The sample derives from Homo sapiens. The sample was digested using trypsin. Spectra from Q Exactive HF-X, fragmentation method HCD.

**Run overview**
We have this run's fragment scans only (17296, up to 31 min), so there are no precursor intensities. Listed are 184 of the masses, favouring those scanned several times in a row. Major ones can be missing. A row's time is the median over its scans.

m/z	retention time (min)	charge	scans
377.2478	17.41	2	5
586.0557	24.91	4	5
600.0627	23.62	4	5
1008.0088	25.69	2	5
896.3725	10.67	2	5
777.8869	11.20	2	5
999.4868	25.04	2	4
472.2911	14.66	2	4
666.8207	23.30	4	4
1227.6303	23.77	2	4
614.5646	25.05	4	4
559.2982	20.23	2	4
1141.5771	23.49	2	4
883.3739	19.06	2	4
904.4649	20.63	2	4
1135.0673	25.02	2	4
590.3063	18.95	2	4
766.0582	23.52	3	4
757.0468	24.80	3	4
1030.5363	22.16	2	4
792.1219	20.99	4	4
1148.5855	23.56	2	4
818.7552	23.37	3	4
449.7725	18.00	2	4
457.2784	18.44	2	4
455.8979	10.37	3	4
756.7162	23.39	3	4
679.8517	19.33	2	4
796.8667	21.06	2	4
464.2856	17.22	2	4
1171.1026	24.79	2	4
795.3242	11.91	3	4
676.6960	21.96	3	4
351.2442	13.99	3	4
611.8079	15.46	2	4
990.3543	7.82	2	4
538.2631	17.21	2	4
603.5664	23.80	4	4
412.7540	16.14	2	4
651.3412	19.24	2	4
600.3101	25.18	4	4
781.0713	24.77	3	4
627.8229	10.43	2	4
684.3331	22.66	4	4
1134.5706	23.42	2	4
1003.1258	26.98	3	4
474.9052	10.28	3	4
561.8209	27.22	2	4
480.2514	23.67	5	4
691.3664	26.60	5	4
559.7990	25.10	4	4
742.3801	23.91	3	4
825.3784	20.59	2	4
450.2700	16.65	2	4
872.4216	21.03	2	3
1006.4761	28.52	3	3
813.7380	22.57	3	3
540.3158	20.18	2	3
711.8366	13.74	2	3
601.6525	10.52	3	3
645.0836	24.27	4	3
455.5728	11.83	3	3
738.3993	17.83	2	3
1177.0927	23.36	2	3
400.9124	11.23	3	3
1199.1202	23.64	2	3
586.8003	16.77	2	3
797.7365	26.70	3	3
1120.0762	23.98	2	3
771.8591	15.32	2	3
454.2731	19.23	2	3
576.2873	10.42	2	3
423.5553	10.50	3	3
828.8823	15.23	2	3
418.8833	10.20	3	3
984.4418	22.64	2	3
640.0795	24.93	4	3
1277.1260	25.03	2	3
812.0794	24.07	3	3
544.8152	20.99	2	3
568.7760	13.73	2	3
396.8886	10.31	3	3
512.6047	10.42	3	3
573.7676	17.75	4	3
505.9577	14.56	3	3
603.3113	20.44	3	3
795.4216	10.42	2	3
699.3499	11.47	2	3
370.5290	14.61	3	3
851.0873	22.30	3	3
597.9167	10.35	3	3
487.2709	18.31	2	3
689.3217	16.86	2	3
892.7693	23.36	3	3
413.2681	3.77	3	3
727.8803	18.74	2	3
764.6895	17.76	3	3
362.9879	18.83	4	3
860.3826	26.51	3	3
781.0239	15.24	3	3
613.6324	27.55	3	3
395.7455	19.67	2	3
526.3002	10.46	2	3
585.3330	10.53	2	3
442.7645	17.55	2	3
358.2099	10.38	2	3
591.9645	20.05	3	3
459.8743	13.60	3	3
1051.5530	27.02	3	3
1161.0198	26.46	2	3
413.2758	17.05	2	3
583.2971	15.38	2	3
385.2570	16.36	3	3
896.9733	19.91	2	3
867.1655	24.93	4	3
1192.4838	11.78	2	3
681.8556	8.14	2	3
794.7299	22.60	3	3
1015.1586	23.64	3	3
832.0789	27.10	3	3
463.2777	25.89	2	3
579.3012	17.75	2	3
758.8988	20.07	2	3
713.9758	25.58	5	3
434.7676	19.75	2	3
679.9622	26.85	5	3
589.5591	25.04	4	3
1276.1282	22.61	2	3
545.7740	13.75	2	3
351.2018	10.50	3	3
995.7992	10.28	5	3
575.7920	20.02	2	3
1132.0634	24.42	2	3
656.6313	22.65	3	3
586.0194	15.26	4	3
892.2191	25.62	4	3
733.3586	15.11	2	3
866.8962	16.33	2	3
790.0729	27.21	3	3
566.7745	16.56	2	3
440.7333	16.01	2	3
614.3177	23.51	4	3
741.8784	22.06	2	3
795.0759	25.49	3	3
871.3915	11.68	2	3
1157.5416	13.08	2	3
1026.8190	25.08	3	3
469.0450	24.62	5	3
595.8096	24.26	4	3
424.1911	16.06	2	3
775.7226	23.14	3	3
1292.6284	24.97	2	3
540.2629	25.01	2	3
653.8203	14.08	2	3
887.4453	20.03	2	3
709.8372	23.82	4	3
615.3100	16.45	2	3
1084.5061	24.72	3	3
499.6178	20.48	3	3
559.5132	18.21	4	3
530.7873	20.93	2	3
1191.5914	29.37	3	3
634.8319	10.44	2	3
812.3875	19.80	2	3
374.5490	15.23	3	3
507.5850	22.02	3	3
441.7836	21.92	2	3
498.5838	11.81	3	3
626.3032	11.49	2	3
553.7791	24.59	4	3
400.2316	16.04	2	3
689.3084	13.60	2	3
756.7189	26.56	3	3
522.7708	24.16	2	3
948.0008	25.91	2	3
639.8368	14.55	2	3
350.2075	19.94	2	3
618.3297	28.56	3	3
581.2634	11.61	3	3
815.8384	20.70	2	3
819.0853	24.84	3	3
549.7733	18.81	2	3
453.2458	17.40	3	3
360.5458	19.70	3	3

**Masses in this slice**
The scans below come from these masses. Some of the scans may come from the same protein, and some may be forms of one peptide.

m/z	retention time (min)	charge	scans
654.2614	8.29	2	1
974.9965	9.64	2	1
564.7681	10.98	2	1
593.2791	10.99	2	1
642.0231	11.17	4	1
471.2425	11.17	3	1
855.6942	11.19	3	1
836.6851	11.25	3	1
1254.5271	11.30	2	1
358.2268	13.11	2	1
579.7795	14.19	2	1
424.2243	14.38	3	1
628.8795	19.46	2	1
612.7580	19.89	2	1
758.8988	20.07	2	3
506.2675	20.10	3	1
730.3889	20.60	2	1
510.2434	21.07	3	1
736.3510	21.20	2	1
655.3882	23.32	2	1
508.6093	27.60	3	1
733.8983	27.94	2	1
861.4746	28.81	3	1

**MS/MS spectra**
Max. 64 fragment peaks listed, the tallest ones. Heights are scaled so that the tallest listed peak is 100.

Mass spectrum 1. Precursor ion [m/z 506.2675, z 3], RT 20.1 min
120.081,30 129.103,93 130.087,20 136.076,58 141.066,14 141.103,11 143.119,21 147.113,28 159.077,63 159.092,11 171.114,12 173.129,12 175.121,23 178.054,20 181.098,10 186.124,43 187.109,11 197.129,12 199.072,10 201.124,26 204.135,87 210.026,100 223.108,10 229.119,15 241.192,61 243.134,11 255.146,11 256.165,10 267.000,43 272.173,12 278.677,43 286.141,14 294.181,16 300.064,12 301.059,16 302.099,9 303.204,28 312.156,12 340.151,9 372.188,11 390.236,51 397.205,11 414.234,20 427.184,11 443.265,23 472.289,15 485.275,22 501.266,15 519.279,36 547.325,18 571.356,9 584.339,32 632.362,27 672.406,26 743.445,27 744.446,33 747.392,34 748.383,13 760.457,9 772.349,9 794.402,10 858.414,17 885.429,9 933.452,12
ID: LGKDAVE(+57.02)DLESVGK
Chance of being right: 70%
Close rivals: none of these, 30%
Fragment annotation:
mz,ion
147.11,y1 +K
204.14,y2 +G
303.20,y3 +V
390.24,y4 +S
519.28,y5 +E
632.36,y6 +L
747.39,y7 +D
933.45,y8 +E(+57.02)
171.11,b2 +LG
414.23,b4 +KD
485.28,b5 +A
584.34,b6 +V
885.43,b8 +E(+57.02)D
129.10,y1-H2O
130.09,y1-NH3
186.12,y2-H2O
187.11,y2-NH3
501.27,y5-H2O
141.10,b3-H2O++
397.21,b4-NH3
143.12,a2
286.14,internal DAV
372.19,internal GKDA

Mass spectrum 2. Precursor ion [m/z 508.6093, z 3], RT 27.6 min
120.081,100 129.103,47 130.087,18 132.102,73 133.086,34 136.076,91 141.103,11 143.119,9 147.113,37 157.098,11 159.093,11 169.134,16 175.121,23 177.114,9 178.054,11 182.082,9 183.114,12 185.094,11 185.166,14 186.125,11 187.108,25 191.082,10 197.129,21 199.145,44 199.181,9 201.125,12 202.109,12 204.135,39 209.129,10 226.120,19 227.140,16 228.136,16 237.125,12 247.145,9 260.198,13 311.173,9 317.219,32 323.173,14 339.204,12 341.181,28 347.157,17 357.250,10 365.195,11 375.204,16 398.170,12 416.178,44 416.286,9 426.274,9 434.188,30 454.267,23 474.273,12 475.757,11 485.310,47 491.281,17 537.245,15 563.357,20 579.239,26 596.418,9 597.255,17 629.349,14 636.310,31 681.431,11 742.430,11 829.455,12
ID: GAVHD(+57.02)VKDVLDSVL
Chance of being right: 30%
Close rivals: GAVH(+57.02)DVKDVLDSVL, 5%; none of these, 65%
Localization is not certain.
Fragment annotation for the first candidate:
mz,ion
132.10,y1 +L
228.14,b3 +GAV
365.20,b4 +H
537.25,b5 +D(+57.02)
636.31,b6 +V

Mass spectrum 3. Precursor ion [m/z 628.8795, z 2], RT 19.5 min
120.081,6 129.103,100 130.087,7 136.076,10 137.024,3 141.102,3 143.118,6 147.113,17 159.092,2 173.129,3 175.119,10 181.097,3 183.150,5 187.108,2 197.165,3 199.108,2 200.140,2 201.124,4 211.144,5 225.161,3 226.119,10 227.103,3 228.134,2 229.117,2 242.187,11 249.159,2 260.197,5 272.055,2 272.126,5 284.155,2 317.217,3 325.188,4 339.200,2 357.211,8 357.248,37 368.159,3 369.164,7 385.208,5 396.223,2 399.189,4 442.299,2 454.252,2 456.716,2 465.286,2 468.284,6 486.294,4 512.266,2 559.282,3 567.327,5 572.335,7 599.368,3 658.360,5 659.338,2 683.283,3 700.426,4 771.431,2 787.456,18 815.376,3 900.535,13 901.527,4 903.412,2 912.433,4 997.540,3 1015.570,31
ID: LKDISTLEPLK
Chance of being right: 65%
Close rivals: IKDLSTIEPLK, 30%
I/L variants: identical fragment masses.
Fragment annotation for the first candidate:
mz,ion
147.11,y1 +K
260.20,y2 +L
357.25,y3 +P
486.29,y4 +E
599.37,y5 +L
700.43,y6 +T
787.46,y7 +S
900.54,y8 +I
1015.57,y9 +D
572.34,y10++ +K
242.19,b2 +LK
357.21,b3 +D
129.10,y1-H2O
130.09,y1-NH3
468.28,y4-H2O
225.16,b2-NH3
339.20,b3-H2O

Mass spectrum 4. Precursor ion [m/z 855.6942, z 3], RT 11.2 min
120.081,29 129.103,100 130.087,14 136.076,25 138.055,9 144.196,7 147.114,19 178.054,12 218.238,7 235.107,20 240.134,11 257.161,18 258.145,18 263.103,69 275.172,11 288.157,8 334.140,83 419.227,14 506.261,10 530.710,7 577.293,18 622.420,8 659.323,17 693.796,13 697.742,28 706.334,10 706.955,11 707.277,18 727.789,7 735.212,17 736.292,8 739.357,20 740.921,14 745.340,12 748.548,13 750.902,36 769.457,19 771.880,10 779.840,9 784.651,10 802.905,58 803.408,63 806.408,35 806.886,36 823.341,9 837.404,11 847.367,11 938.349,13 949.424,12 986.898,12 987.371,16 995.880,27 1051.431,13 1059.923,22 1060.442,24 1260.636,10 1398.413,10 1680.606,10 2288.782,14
ID: FDALKDDDSGDH(+57.02)DQNEENSTQK
Chance of being right: 45%
Close rivals: FDALKDDDSGDHD(+57.02)QNEENSTQK, 25%; none of these, 30%
Localization is not certain.
Fragment annotation for the first candidate:
mz,ion
147.11,y1 +K
275.17,y2 +Q
577.29,y5 +NST
706.33,y6 +E
949.42,y8 +NE
693.80,y11++ +H(+57.02)DQ
823.34,y14++ +SGD
995.88,y17++ +DDD
1059.92,y18++ +K
263.10,b2 +FD
334.14,b3 +A
129.10,y1-H2O
130.09,y1-NH3
257.16,y2-H2O
258.15,y2-NH3
1060.44,y9-NH3
987.37,y17-NH3++
1051.43,y18-NH3++
736.29,b13-NH3++
235.11,a2
120.08,imm(F)

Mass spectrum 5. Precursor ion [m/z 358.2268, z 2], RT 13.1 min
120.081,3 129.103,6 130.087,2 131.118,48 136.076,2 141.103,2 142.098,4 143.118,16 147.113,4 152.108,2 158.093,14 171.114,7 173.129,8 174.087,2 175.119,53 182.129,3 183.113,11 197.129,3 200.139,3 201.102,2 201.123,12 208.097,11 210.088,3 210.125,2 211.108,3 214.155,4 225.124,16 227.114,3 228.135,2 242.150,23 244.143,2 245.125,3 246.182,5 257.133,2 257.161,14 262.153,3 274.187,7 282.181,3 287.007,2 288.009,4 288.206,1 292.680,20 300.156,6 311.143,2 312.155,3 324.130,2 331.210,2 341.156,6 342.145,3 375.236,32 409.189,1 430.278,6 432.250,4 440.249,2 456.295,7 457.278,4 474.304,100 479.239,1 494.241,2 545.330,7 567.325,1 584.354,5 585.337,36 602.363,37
ID: LGLGSLR
Chance of being right: 95%
Fragment annotation:
mz,ion
175.12,y1 +R
288.21,y2 +L
375.24,y3 +S
432.25,y4 +G
602.36,y6 +GL
171.11,b2 +LG
158.09,y1-NH3
584.35,y6-H2O
585.34,y6-NH3
292.68,y6-H2O++
143.12,a2
228.14,internal GLG

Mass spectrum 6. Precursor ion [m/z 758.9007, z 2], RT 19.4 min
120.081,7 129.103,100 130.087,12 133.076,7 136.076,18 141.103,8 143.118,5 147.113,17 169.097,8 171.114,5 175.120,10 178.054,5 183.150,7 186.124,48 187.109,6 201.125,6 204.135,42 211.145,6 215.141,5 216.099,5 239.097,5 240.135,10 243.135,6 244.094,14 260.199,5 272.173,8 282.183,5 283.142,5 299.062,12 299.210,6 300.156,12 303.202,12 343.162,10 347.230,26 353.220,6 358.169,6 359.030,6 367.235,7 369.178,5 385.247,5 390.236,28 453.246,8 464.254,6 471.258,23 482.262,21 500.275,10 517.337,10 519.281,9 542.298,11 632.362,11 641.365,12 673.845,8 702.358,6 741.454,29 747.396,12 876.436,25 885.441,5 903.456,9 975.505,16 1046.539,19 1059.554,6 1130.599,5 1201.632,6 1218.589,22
ID: LGKD(+57.02)AVEDLESVGK
Chance of being right: 90%
Fragment annotation:
mz,ion
147.11,y1 +K
204.14,y2 +G
303.20,y3 +V
390.24,y4 +S
519.28,y5 +E
632.36,y6 +L
747.40,y7 +D
876.44,y8 +E
975.51,y9 +V
1046.54,y10 +A
1218.59,y11 +D(+57.02)
673.85,y12++ +K
702.36,y13++ +G
171.11,b2 +LG
299.21,b3 +K
471.26,b4 +D(+57.02)
542.30,b5 +A
641.37,b6 +V
885.44,b8 +ED
129.10,y1-H2O
130.09,y1-NH3
186.12,y2-H2O
187.11,y2-NH3
282.18,b3-NH3
453.25,b4-H2O
143.12,a2
215.14,internal LE-CO
216.10,internal D(+57.02)A-CO
243.14,internal LE
244.09,internal D(+57.02)A
300.16,internal AVE
343.16,internal D(+57.02)AV

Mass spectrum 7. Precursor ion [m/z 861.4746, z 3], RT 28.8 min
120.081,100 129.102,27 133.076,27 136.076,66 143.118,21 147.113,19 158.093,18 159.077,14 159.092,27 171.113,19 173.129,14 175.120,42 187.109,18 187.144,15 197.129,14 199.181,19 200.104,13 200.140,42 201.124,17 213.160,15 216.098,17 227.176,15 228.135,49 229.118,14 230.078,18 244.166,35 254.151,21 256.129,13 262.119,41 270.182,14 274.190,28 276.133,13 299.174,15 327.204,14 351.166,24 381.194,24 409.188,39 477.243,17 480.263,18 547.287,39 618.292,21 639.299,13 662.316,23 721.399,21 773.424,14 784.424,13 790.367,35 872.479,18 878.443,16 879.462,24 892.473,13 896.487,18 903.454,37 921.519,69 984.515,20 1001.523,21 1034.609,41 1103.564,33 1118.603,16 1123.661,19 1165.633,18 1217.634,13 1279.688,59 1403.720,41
ID: INNVIDNLIVAPGTFEVQIEEVR
Chance of being right: 75%
Close rivals: none of these, 25%
Fragment annotation:
mz,ion
175.12,y1 +R
274.19,y2 +V
773.42,y6
872.48,y7 +V
1001.52,y8 +E
1403.72,y12
228.14,b2 +IN
896.49,b8
158.09,y1-NH3
984.52,y8-NH3
879.46,b8-NH3
200.14,a2
256.13,internal PGT
327.20,internal NVI
120.08,imm(F)

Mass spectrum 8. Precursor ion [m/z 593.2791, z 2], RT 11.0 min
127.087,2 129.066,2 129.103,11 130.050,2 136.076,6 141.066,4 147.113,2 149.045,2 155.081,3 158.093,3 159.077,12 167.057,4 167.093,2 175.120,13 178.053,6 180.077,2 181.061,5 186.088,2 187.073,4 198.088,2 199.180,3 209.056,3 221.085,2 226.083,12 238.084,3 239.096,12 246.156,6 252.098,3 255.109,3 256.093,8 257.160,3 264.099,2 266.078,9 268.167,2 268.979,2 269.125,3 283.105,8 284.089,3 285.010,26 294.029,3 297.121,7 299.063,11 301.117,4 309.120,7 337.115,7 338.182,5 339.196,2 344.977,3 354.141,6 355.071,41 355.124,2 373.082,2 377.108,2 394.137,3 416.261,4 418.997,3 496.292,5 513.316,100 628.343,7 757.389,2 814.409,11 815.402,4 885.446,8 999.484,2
ID: (+57.02)-ENAGEDPGLAR
Chance of being right: 50%
Close rivals: E(+57.02)NAGEDPGLAR, 40%
Localization is not certain.
Fragment annotation for the first candidate:
mz,ion
175.12,y1 +R
246.16,y2 +A
416.26,y4 +GL
513.32,y5 +P
257.16,y5++
628.34,y6 +D
757.39,y7 +E
814.41,y8 +G
885.45,y9 +A
999.48,y10 +N
187.07,b1 +(+57.02)-E
301.12,b2 +N
158.09,y1-NH3
496.29,y5-NH3
283.11,b2-H2O
284.09,b2-NH3
354.14,b3-H2O
355.12,b3-NH3
159.08,a1
127.09,internal PG-CO
129.07,internal AG
155.08,internal PG
186.09,internal NA
268.17,internal PGL

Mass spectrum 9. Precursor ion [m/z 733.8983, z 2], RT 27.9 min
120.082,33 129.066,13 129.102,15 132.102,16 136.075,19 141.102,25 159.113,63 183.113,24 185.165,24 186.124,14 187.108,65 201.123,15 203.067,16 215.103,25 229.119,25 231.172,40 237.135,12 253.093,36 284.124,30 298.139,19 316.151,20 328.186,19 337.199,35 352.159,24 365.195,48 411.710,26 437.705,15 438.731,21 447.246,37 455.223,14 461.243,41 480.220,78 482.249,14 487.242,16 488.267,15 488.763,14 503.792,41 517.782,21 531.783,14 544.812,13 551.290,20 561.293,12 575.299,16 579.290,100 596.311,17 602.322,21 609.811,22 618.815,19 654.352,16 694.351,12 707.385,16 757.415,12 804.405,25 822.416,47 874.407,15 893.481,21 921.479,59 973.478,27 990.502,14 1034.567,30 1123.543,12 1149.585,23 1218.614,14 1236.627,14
ID: GAVHDVKDVLDSVL
Chance of being right: 99%
Fragment annotation:
mz,ion
132.10,y1 +L
231.17,y2 +V
129.07,b2 +GA
365.20,b4 +VH
480.22,b5 +D
579.29,b6 +V
707.39,b7 +K
822.42,b8 +D
411.71,b8++
921.48,b9 +V
461.24,b9++
1034.57,b10 +L
517.78,b10++
1149.59,b11 +D
575.30,b11++
1236.63,b12 +S
618.82,b12++
804.41,b8-H2O
1218.61,b12-H2O
609.81,b12-H2O++
337.20,a4
893.48,a9
159.11,internal SV-CO
187.11,internal SV
201.12,internal LD-CO
203.07,internal DS
215.10,internal DV
229.12,internal LD
237.14,internal VH
253.09,internal HD
298.14,internal LDS-H2O
316.15,internal LDS
328.19,internal DVL

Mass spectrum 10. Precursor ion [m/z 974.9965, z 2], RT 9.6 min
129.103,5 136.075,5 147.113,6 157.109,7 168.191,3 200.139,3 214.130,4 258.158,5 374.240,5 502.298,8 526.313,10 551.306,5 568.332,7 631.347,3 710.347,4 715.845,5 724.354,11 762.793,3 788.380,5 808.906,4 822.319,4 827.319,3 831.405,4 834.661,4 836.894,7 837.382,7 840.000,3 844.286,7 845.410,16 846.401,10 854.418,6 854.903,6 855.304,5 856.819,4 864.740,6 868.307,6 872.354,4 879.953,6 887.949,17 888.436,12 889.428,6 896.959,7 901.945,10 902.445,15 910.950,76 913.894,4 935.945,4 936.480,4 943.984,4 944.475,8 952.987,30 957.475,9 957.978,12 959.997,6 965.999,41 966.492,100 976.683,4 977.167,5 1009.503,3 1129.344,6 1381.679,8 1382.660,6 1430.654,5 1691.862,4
ID: RTPGRPTSSQSYEQNIK
Chance of being right: 99%
Fragment annotation:
mz,ion
147.11,y1 +K
374.24,y3 +NI
502.30,y4 +Q
631.35,y5 +E
1009.50,y8 +QSY
1381.68,y12
1691.86,y15 +PGR
896.96,y16++ +T
258.16,b2 +RT
568.33,b5 +PGR
724.35,b13++
788.38,b14++ +Q
845.41,b15++ +N
901.95,b16++ +I
129.10,y1-H2O
887.95,y16-H2O++
888.44,y16-NH3++
551.31,b5-NH3
1430.65,b13-NH3
715.85,b13-NH3++
836.89,b15-NH3++
966.00,parent-H2O++
966.49,parent-NH3++
214.13,internal GR
136.08,imm(Y)
902.45,b16++ 13C

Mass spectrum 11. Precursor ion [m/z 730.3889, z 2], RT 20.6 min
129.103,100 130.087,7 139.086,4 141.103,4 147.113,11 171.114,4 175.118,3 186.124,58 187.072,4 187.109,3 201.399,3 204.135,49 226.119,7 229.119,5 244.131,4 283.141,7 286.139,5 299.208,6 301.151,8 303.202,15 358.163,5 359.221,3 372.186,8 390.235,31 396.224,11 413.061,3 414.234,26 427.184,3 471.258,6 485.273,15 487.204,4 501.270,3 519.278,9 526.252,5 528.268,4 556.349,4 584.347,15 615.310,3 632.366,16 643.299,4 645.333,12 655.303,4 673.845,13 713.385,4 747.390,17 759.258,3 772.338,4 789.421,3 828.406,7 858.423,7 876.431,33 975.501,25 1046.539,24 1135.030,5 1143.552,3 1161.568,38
Against scan 6, this peptide measures about 57.02 Da lighter. Recurring here: that scan's y3, y4, y5, y6, y7, y8, y9 and y10. Moved by the same mass: scan 6's b4 to 414.23, b5 to 485.27, b6 to 584.35, b8 to 828.41, y11 to 1161.57.
ID: LGKDAVEDLESVGK
Chance of being right: 99%
Fragment annotation:
mz,ion
147.11,y1 +K
204.14,y2 +G
303.20,y3 +V
390.24,y4 +S
519.28,y5 +E
632.37,y6 +L
747.39,y7 +D
876.43,y8 +E
975.50,y9 +V
1046.54,y10 +A
1161.57,y11 +D
645.33,y12++ +K
673.85,y13++ +G
171.11,b2 +LG
299.21,b3 +K
414.23,b4 +D
485.27,b5 +A
584.35,b6 +V
713.39,b7 +E
828.41,b8 +D
129.10,y1-H2O
130.09,y1-NH3
186.12,y2-H2O
187.11,y2-NH3
501.27,y5-H2O
858.42,y8-H2O
1143.55,y11-H2O
396.22,b4-H2O
556.35,a6
187.07,internal DA
229.12,internal VE
244.13,internal KD
286.14,internal DAV
301.15,internal GKD
358.16,internal EDL
372.19,internal GKDA
487.20,internal EDLE

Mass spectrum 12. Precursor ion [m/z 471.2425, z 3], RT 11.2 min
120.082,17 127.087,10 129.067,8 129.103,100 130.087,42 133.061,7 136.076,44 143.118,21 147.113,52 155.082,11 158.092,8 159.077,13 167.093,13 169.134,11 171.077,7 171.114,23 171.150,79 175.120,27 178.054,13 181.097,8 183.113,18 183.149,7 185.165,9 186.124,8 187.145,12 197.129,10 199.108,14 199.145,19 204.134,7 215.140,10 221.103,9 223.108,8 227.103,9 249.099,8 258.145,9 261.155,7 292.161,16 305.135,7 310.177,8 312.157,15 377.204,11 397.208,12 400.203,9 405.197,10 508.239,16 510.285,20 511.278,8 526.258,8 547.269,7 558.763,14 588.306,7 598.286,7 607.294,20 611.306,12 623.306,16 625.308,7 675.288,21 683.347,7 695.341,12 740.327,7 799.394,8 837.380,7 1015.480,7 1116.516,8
ID: VVPTTDH(+57.02)IDTEK
Chance of being right: 50%
Close rivals: VVPTTDHID(+57.02)TEK, 25%; none of these, 25%
Localization is not certain.
Fragment annotation for the first candidate:
mz,ion
147.11,y1 +K
377.20,y3 +TE
799.39,y6 +H(+57.02)ID
400.20,y6++
1015.48,y8 +TD
508.24,y8++
1116.52,y9 +T
558.76,y9++
607.29,y10++ +P
405.20,y10+++
199.15,b2 +VV
129.10,y1-H2O
130.09,y1-NH3
258.15,y2-H2O
598.29,y10-H2O++
171.15,a2

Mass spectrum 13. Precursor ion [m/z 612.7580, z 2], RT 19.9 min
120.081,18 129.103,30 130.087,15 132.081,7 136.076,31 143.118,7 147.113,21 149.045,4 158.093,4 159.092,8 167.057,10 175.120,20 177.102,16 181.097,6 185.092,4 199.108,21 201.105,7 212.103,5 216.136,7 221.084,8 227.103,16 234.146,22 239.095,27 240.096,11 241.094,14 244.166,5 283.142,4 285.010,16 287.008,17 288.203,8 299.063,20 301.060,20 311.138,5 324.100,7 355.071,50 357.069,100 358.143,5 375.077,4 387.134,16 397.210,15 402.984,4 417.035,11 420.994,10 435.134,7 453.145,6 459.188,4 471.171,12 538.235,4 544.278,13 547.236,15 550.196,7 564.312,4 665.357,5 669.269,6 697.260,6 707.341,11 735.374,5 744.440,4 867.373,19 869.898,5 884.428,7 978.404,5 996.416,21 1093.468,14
ID: MPEC(+57.02)YFYSK
Chance of being right: 99%
Fragment annotation:
mz,ion
147.11,y1 +K
234.15,y2 +S
397.21,y3 +Y
544.28,y4 +F
707.34,y5 +Y
867.37,y6 +C(+57.02)
996.42,y7 +E
1093.47,y8 +P
547.24,y8++
358.14,b3 +MPE
129.10,y1-H2O
130.09,y1-NH3
216.14,y2-H2O
978.40,y7-H2O
538.24,y8-H2O++
201.11,a2
387.13,internal PEC(+57.02)
435.13,internal EC(+57.02)Y-H2O
453.15,internal EC(+57.02)Y
471.17,internal C(+57.02)YF
550.20,internal PEC(+57.02)Y
120.08,imm(F)
136.08,imm(Y)

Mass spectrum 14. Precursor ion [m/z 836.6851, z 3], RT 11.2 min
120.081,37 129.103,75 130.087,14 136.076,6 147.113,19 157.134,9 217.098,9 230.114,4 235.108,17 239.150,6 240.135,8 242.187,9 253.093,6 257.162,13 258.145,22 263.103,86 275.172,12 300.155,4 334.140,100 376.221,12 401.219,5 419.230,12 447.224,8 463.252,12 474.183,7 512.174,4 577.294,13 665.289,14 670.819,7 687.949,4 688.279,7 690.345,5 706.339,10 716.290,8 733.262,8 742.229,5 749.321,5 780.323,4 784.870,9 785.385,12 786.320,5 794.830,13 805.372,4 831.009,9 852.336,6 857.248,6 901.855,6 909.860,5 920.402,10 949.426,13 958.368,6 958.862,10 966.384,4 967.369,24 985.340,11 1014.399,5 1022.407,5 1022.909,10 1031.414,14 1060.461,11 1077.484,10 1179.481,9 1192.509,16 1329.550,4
ID: FDALKDDDSGDHDQNEENSTQK
Chance of being right: 99%
Fragment annotation:
mz,ion
147.11,y1 +K
275.17,y2 +Q
376.22,y3 +T
463.25,y4 +S
577.29,y5 +N
706.34,y6 +E
949.43,y8 +NE
1077.48,y9 +Q
1192.51,y10 +D
665.29,y11++ +H
794.83,y14++ +SGD
852.34,y15++ +D
909.86,y16++ +D
967.37,y17++ +D
1031.41,y18++ +K
749.32,y20+++ +AL
263.10,b2 +FD
334.14,b3 +A
447.22,b4 +L
690.35,b6 +KD
805.37,b7 +D
920.40,b8 +D
1179.48,b11 +SGD
716.29,b13++ +HD
780.32,b14++ +Q
901.86,b16++ +NE
966.38,b17++ +E
129.10,y1-H2O
130.09,y1-NH3
257.16,y2-H2O
258.15,y2-NH3
1060.46,y9-NH3
786.32,y14-NH3++
958.37,y17-H2O++
958.86,y17-NH3++
1022.41,y18-H2O++
1022.91,y18-NH3++
1014.40,b18-H2O++
235.11,a2
419.23,a4
831.01,parent-NH3+++
230.11,internal TQ
242.19,internal LK
253.09,internal DH
300.16,internal DAL
474.18,internal KDDD
120.08,imm(F)

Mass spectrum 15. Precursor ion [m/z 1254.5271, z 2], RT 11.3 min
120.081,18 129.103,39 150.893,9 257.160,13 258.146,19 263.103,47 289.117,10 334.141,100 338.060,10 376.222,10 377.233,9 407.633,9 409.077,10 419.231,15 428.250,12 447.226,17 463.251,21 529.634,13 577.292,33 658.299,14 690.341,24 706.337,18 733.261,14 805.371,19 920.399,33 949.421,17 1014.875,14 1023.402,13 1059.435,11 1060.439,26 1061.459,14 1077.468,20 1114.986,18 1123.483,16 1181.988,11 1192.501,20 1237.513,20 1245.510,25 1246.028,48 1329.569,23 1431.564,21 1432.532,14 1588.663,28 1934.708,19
Same neutral mass as scan 14, in a different charge state and at about the same time. Recurring here: that scan's b8, y3, y4, y5, y6, y8, y9 and y10.
ID: FDALKDDDSGDHDQNEENSTQK
Chance of being right: 99%
Fragment annotation:
mz,ion
376.22,y3 +TQK
463.25,y4 +S
577.29,y5 +N
706.34,y6 +E
949.42,y8 +NE
1077.47,y9 +Q
1192.50,y10 +D
1329.57,y11 +H
1588.66,y14 +SGD
1123.48,y20++
263.10,b2 +FD
334.14,b3 +A
447.23,b4 +L
690.34,b6 +KD
805.37,b7 +D
920.40,b8 +D
1431.56,b13
1023.40,b18++
129.10,y1-H2O
257.16,y2-H2O
258.15,y2-NH3
1060.44,y9-NH3
1014.88,b18-NH3++
419.23,a4
1245.51,parent-H2O++
1246.03,parent-NH3++
428.25,internal DALK
120.08,imm(F)

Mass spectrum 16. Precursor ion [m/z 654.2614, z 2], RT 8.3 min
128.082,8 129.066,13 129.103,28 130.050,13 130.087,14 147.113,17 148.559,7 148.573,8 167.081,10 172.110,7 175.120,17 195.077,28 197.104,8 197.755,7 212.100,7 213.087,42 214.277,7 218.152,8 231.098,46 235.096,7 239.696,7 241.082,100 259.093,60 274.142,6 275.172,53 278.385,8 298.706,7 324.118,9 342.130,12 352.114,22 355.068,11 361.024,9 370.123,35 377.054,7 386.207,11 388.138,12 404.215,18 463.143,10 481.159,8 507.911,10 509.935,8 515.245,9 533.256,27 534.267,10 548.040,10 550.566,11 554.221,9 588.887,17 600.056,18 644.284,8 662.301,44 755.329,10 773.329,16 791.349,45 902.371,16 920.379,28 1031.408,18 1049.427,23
ID: EEEEEEEGAEK
Chance of being right: 99%
Fragment annotation:
mz,ion
147.11,y1 +K
404.22,y4 +GAE
533.26,y5 +E
662.30,y6 +E
791.35,y7 +E
920.38,y8 +E
1049.43,y9 +E
259.09,b2 +EE
388.14,b3 +E
129.10,y1-H2O
130.09,y1-NH3
386.21,y4-H2O
515.25,y5-H2O
644.28,y6-H2O
773.33,y7-H2O
902.37,y8-H2O
1031.41,y9-H2O
241.08,b2-H2O
370.12,b3-H2O
231.10,a2
129.07,internal GA

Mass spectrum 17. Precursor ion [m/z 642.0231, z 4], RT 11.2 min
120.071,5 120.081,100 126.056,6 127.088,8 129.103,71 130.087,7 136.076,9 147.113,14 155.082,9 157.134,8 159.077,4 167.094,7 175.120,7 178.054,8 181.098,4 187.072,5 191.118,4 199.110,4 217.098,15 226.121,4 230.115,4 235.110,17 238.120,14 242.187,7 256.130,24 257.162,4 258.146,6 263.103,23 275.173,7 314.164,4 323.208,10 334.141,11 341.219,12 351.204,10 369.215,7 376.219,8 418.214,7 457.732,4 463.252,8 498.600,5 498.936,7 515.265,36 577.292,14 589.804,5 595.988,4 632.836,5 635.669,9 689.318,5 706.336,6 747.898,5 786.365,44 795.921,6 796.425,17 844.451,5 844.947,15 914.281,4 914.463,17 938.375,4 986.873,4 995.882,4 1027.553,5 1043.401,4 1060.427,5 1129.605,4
ID: FDALKDDDSGDH(+57.02)DQNEENSTQK
Chance of being right: 10%
Close rivals: FDALKDDDSGDHD(+57.02)QNEENSTQK, 5%; FDALKDD(+57.02)DSGDHDQNEENSTQK, 5%; FDALKDDD(+57.02)SGDHDQNEENSTQK, 5%; none of these, 75%
Localization is not certain.
Fragment annotation for the first candidate:
mz,ion
147.11,y1 +K
275.17,y2 +Q
376.22,y3 +T
463.25,y4 +S
577.29,y5 +N
706.34,y6 +E
938.38,y16++
995.88,y17++ +D
263.10,b2 +FD
334.14,b3 +A
129.10,y1-H2O
130.09,y1-NH3
257.16,y2-H2O
258.15,y2-NH3
689.32,y6-NH3
986.87,y17-H2O++
1043.40,b18-NH3++
235.11,a2
120.08,imm(F)

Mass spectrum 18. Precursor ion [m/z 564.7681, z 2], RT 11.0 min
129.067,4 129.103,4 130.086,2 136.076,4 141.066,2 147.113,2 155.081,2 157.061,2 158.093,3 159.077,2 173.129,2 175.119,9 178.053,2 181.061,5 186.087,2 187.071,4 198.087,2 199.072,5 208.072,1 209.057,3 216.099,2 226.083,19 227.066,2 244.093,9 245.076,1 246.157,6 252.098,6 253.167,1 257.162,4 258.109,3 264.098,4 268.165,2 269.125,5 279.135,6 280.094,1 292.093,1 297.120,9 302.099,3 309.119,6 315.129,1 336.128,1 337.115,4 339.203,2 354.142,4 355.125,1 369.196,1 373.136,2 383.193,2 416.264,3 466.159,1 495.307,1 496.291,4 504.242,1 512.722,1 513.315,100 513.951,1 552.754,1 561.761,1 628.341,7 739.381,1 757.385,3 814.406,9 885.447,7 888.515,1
ID: ENAGEDPGLAR
Chance of being right: 99%
Fragment annotation:
mz,ion
175.12,y1 +R
246.16,y2 +A
416.26,y4 +GL
513.32,y5 +P
257.16,y5++
628.34,y6 +D
757.39,y7 +E
814.41,y8 +G
885.45,y9 +A
244.09,b2 +EN
315.13,b3 +A
158.09,y1-NH3
496.29,y5-NH3
739.38,y7-H2O
226.08,b2-H2O
227.07,b2-NH3
297.12,b3-H2O
354.14,b4-H2O
355.13,b4-NH3
216.10,a2
129.07,internal AG
155.08,internal PG
159.08,internal GE-CO
186.09,internal NA
187.07,internal GE
245.08,internal ED
258.11,internal AGE
268.17,internal PGL
302.10,internal GED
339.20,internal PGLA
373.14,internal AGED
383.19,internal DPGL

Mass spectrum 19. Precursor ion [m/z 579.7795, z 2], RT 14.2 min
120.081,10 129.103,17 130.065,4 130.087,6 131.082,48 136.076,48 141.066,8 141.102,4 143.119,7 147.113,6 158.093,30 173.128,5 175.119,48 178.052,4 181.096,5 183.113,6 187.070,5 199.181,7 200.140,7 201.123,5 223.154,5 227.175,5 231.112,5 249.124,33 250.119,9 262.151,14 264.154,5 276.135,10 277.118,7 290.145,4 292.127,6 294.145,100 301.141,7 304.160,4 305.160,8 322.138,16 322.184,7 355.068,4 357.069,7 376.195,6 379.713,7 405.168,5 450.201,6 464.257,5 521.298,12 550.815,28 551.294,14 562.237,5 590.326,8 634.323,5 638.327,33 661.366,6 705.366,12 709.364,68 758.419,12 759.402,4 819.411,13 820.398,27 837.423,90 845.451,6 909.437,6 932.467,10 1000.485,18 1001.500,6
ID: (+57.02)-TYQASSAAFR
Chance of being right: 75%
Close rivals: none of these, 25%
Fragment annotation:
mz,ion
175.12,y1 +R
322.18,y2 +F
464.26,y4 +AA
551.29,y5 +S
638.33,y6 +S
709.36,y7 +A
837.42,y8 +Q
1000.49,y9 +Y
322.14,b2 +(+57.02)-TY
450.20,b3 +Q
158.09,y1-NH3
305.16,y2-NH3
376.20,y3-NH3
819.41,y8-H2O
820.40,y8-NH3
131.08,a1
294.15,a2
292.13,internal YQ
120.08,imm(F)
136.08,imm(Y)

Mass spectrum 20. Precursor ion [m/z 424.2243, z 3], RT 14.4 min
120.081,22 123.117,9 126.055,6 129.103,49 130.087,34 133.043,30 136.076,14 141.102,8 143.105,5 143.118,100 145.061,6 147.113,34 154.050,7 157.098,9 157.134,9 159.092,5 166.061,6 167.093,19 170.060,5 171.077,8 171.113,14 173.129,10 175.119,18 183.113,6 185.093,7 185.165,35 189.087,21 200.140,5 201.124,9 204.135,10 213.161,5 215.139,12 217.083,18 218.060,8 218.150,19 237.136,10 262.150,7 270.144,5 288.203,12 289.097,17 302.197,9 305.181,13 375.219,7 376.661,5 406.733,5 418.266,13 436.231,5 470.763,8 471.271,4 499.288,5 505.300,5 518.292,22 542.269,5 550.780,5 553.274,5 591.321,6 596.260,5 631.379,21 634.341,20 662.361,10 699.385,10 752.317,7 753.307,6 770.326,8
ID: GLC(+57.02)GAIH(+57.02)SSIAK
Chance of being right: 90%
Fragment annotation:
mz,ion
147.11,y1 +K
218.15,y2 +A
418.27,y4 +SI
505.30,y5 +S
699.39,y6 +H(+57.02)
406.73,y7++ +I
470.76,y9++ +GA
550.78,y10++ +C(+57.02)
171.11,b2 +GL
129.10,y1-H2O
130.09,y1-NH3
200.14,y2-H2O
201.12,y2-NH3
542.27,y10-NH3++
143.12,a2
289.10,internal C(+57.02)GA
436.23,internal GAIH(+57.02)
133.04,imm(C(cam))

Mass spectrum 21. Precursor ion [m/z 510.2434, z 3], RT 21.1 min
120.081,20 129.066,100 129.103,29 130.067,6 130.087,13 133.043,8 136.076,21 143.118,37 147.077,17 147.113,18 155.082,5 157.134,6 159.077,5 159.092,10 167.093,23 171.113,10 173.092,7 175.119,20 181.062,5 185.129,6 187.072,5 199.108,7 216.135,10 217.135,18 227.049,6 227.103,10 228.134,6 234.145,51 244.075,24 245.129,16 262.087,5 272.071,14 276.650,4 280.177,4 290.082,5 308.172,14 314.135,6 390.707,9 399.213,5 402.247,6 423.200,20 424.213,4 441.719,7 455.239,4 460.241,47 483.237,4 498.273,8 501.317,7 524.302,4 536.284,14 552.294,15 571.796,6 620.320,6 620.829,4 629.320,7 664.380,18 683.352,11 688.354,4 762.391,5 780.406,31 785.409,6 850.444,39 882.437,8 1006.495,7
ID: EC(+57.02)PFLH(+57.02)IDPESK
Chance of being right: 90%
Fragment annotation:
mz,ion
147.11,y1 +K
234.15,y2 +S
460.24,y4 +PE
688.35,y6 +ID
882.44,y7 +H(+57.02)
441.72,y7++
571.80,y9++ +FL
620.32,y10++ +P
290.08,b2 +EC(+57.02)
129.10,y1-H2O
130.09,y1-NH3
216.14,y2-H2O
173.09,y3-H2O++
272.07,b2-H2O
262.09,a2
314.14,internal PES
423.20,internal H(+57.02)ID
455.24,internal FLH(+57.02)
536.28,internal LH(+57.02)ID
552.29,internal PFLH(+57.02)
780.41,internal PFLH(+57.02)ID
120.08,imm(F)
133.04,imm(C(cam))

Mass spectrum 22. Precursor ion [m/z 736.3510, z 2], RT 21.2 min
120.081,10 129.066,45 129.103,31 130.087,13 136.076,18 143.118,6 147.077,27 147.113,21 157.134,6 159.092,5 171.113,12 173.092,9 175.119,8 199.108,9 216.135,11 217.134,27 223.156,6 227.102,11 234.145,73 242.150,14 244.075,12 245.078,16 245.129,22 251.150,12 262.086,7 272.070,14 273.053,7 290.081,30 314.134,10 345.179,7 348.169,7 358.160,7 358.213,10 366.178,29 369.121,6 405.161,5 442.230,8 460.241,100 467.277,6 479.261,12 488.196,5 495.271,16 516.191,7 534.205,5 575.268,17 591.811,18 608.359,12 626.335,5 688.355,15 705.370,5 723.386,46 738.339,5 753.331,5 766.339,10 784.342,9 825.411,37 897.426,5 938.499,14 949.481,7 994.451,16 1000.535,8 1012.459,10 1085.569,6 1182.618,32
Relative to scan 21, this peptide measures about 57.02 Da lighter. Shared peaks include that scan's b2, y1, y2, y4 and y6. Moved by the same mass, divided by the ion's charge: scan 21's y7 to 825.41, y10++ to 591.81.
ID: EC(+57.02)PFLHIDPESK
Chance of being right: 99%
Fragment annotation:
mz,ion
147.11,y1 +K
234.15,y2 +S
460.24,y4 +PE
575.27,y5 +D
688.36,y6 +I
825.41,y7 +H
938.50,y8 +L
1085.57,y9 +F
1182.62,y10 +P
591.81,y10++
290.08,b2 +EC(+57.02)
534.21,b4 +PF
784.34,b6 +LH
897.43,b7 +I
1012.46,b8 +D
129.10,y1-H2O
130.09,y1-NH3
216.14,y2-H2O
345.18,y3-H2O
442.23,y4-H2O
272.07,b2-H2O
369.12,b3-H2O
516.19,b4-H2O
766.34,b6-H2O
994.45,b8-H2O
262.09,a2
199.11,internal PE-CO
217.13,internal PF-CO
223.16,internal LH-CO
227.10,internal PE
245.13,internal PF
251.15,internal LH
314.13,internal PES
358.21,internal PFL
366.18,internal HID
405.16,internal C(+57.02)PF
479.26,internal LHID
495.27,internal PFLH
608.36,internal PFLHI
723.39,internal PFLHID
120.08,imm(F)

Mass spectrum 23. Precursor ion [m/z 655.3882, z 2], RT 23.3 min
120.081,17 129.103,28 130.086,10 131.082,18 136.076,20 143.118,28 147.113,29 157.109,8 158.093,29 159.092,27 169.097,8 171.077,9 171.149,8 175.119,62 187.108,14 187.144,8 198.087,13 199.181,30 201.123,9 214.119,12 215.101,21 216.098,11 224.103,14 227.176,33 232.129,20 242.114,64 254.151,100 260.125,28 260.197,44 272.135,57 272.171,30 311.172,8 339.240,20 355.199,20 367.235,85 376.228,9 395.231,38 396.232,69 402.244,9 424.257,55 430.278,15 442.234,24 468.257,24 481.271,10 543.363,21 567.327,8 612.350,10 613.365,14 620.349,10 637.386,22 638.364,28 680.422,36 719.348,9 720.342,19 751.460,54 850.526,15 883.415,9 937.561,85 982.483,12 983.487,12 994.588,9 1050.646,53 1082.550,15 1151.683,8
ID: no peptide assigned

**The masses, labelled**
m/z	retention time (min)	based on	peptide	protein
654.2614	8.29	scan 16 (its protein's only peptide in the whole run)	EEEEEEEGAEK	TRHDE (rests on one peptide)
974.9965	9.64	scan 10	RTPGRPTSSQSYEQNIK	EIF4E2
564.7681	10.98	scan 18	ENAGEDPGLAR	DCD, a contaminant
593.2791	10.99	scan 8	(+57.02)-ENAGEDPGLAR (site uncertain)	DCD, a contaminant
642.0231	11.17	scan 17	FDALKDDDSGDH(+57.02)DQNEENSTQK (only a guess)	EIF4E2, if the peptide is right
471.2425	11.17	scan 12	VVPTTDH(+57.02)IDTEK (only a guess)	TIPRL, if the peptide is right
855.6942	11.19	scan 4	FDALKDDDSGDH(+57.02)DQNEENSTQK (only a guess)	EIF4E2, if the peptide is right
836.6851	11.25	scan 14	FDALKDDDSGDHDQNEENSTQK	EIF4E2
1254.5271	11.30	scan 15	FDALKDDDSGDHDQNEENSTQK	EIF4E2
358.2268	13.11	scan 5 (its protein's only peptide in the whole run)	LGLGSLR	EXOC3L4 (rests on one peptide)
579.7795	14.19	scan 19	(+57.02)-TYQASSAAFR (uncertain)	FAM168A, if the peptide is right
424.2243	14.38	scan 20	GLC(+57.02)GAIH(+57.02)SSIAK	ATP5F1C
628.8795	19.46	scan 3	LKDISTLEPLK (I or L uncertain)	ANP32A (or a close relative)
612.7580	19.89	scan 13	MPEC(+57.02)YFYSK	CPSF4 (or a close relative)
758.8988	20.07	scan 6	LGKD(+57.02)AVEDLESVGK	DCD, a contaminant
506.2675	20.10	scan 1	LGKDAVE(+57.02)DLESVGK (uncertain)	DCD, a contaminant, if the peptide is right
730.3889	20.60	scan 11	LGKDAVEDLESVGK	DCD, a contaminant
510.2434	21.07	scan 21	EC(+57.02)PFLH(+57.02)IDPESK	CPSF4
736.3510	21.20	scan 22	EC(+57.02)PFLHIDPESK	CPSF4
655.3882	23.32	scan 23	unknown	-
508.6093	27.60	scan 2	GAVHD(+57.02)VKDVLDSVL (only a guess)	DCD, a contaminant, if the peptide is right
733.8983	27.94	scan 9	GAVHDVKDVLDSVL	DCD, a contaminant
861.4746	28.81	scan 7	INNVIDNLIVAPGTFEVQIEEVR (uncertain)	ILF2, if the peptide is right

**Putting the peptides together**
- Scans 6, 8, 9, 11 and 18: 3 peptides of Dermcidin (DCD, P81605), a common contaminant. These scans cover residues 43-53 and 83-110 of its 110 residues. Scans 1 and 2 may belong here too.
- Scans 10, 14 and 15: 2 peptides of Eukaryotic translation initiation factor 4E type 2 (EIF4E2, O60573). These scans cover residues 5-26 and 67-83 of its 245 residues. Scans 4 and 17 may belong here too.
- Scans 13, 21 and 22: 2 peptides of Cleavage and polyadenylation specificity factor subunit 4 (CPSF4, O95639). These scans cover residues 93-101 and 109-120 of its 269 residues. 1 of the peptides could also come from a close relative.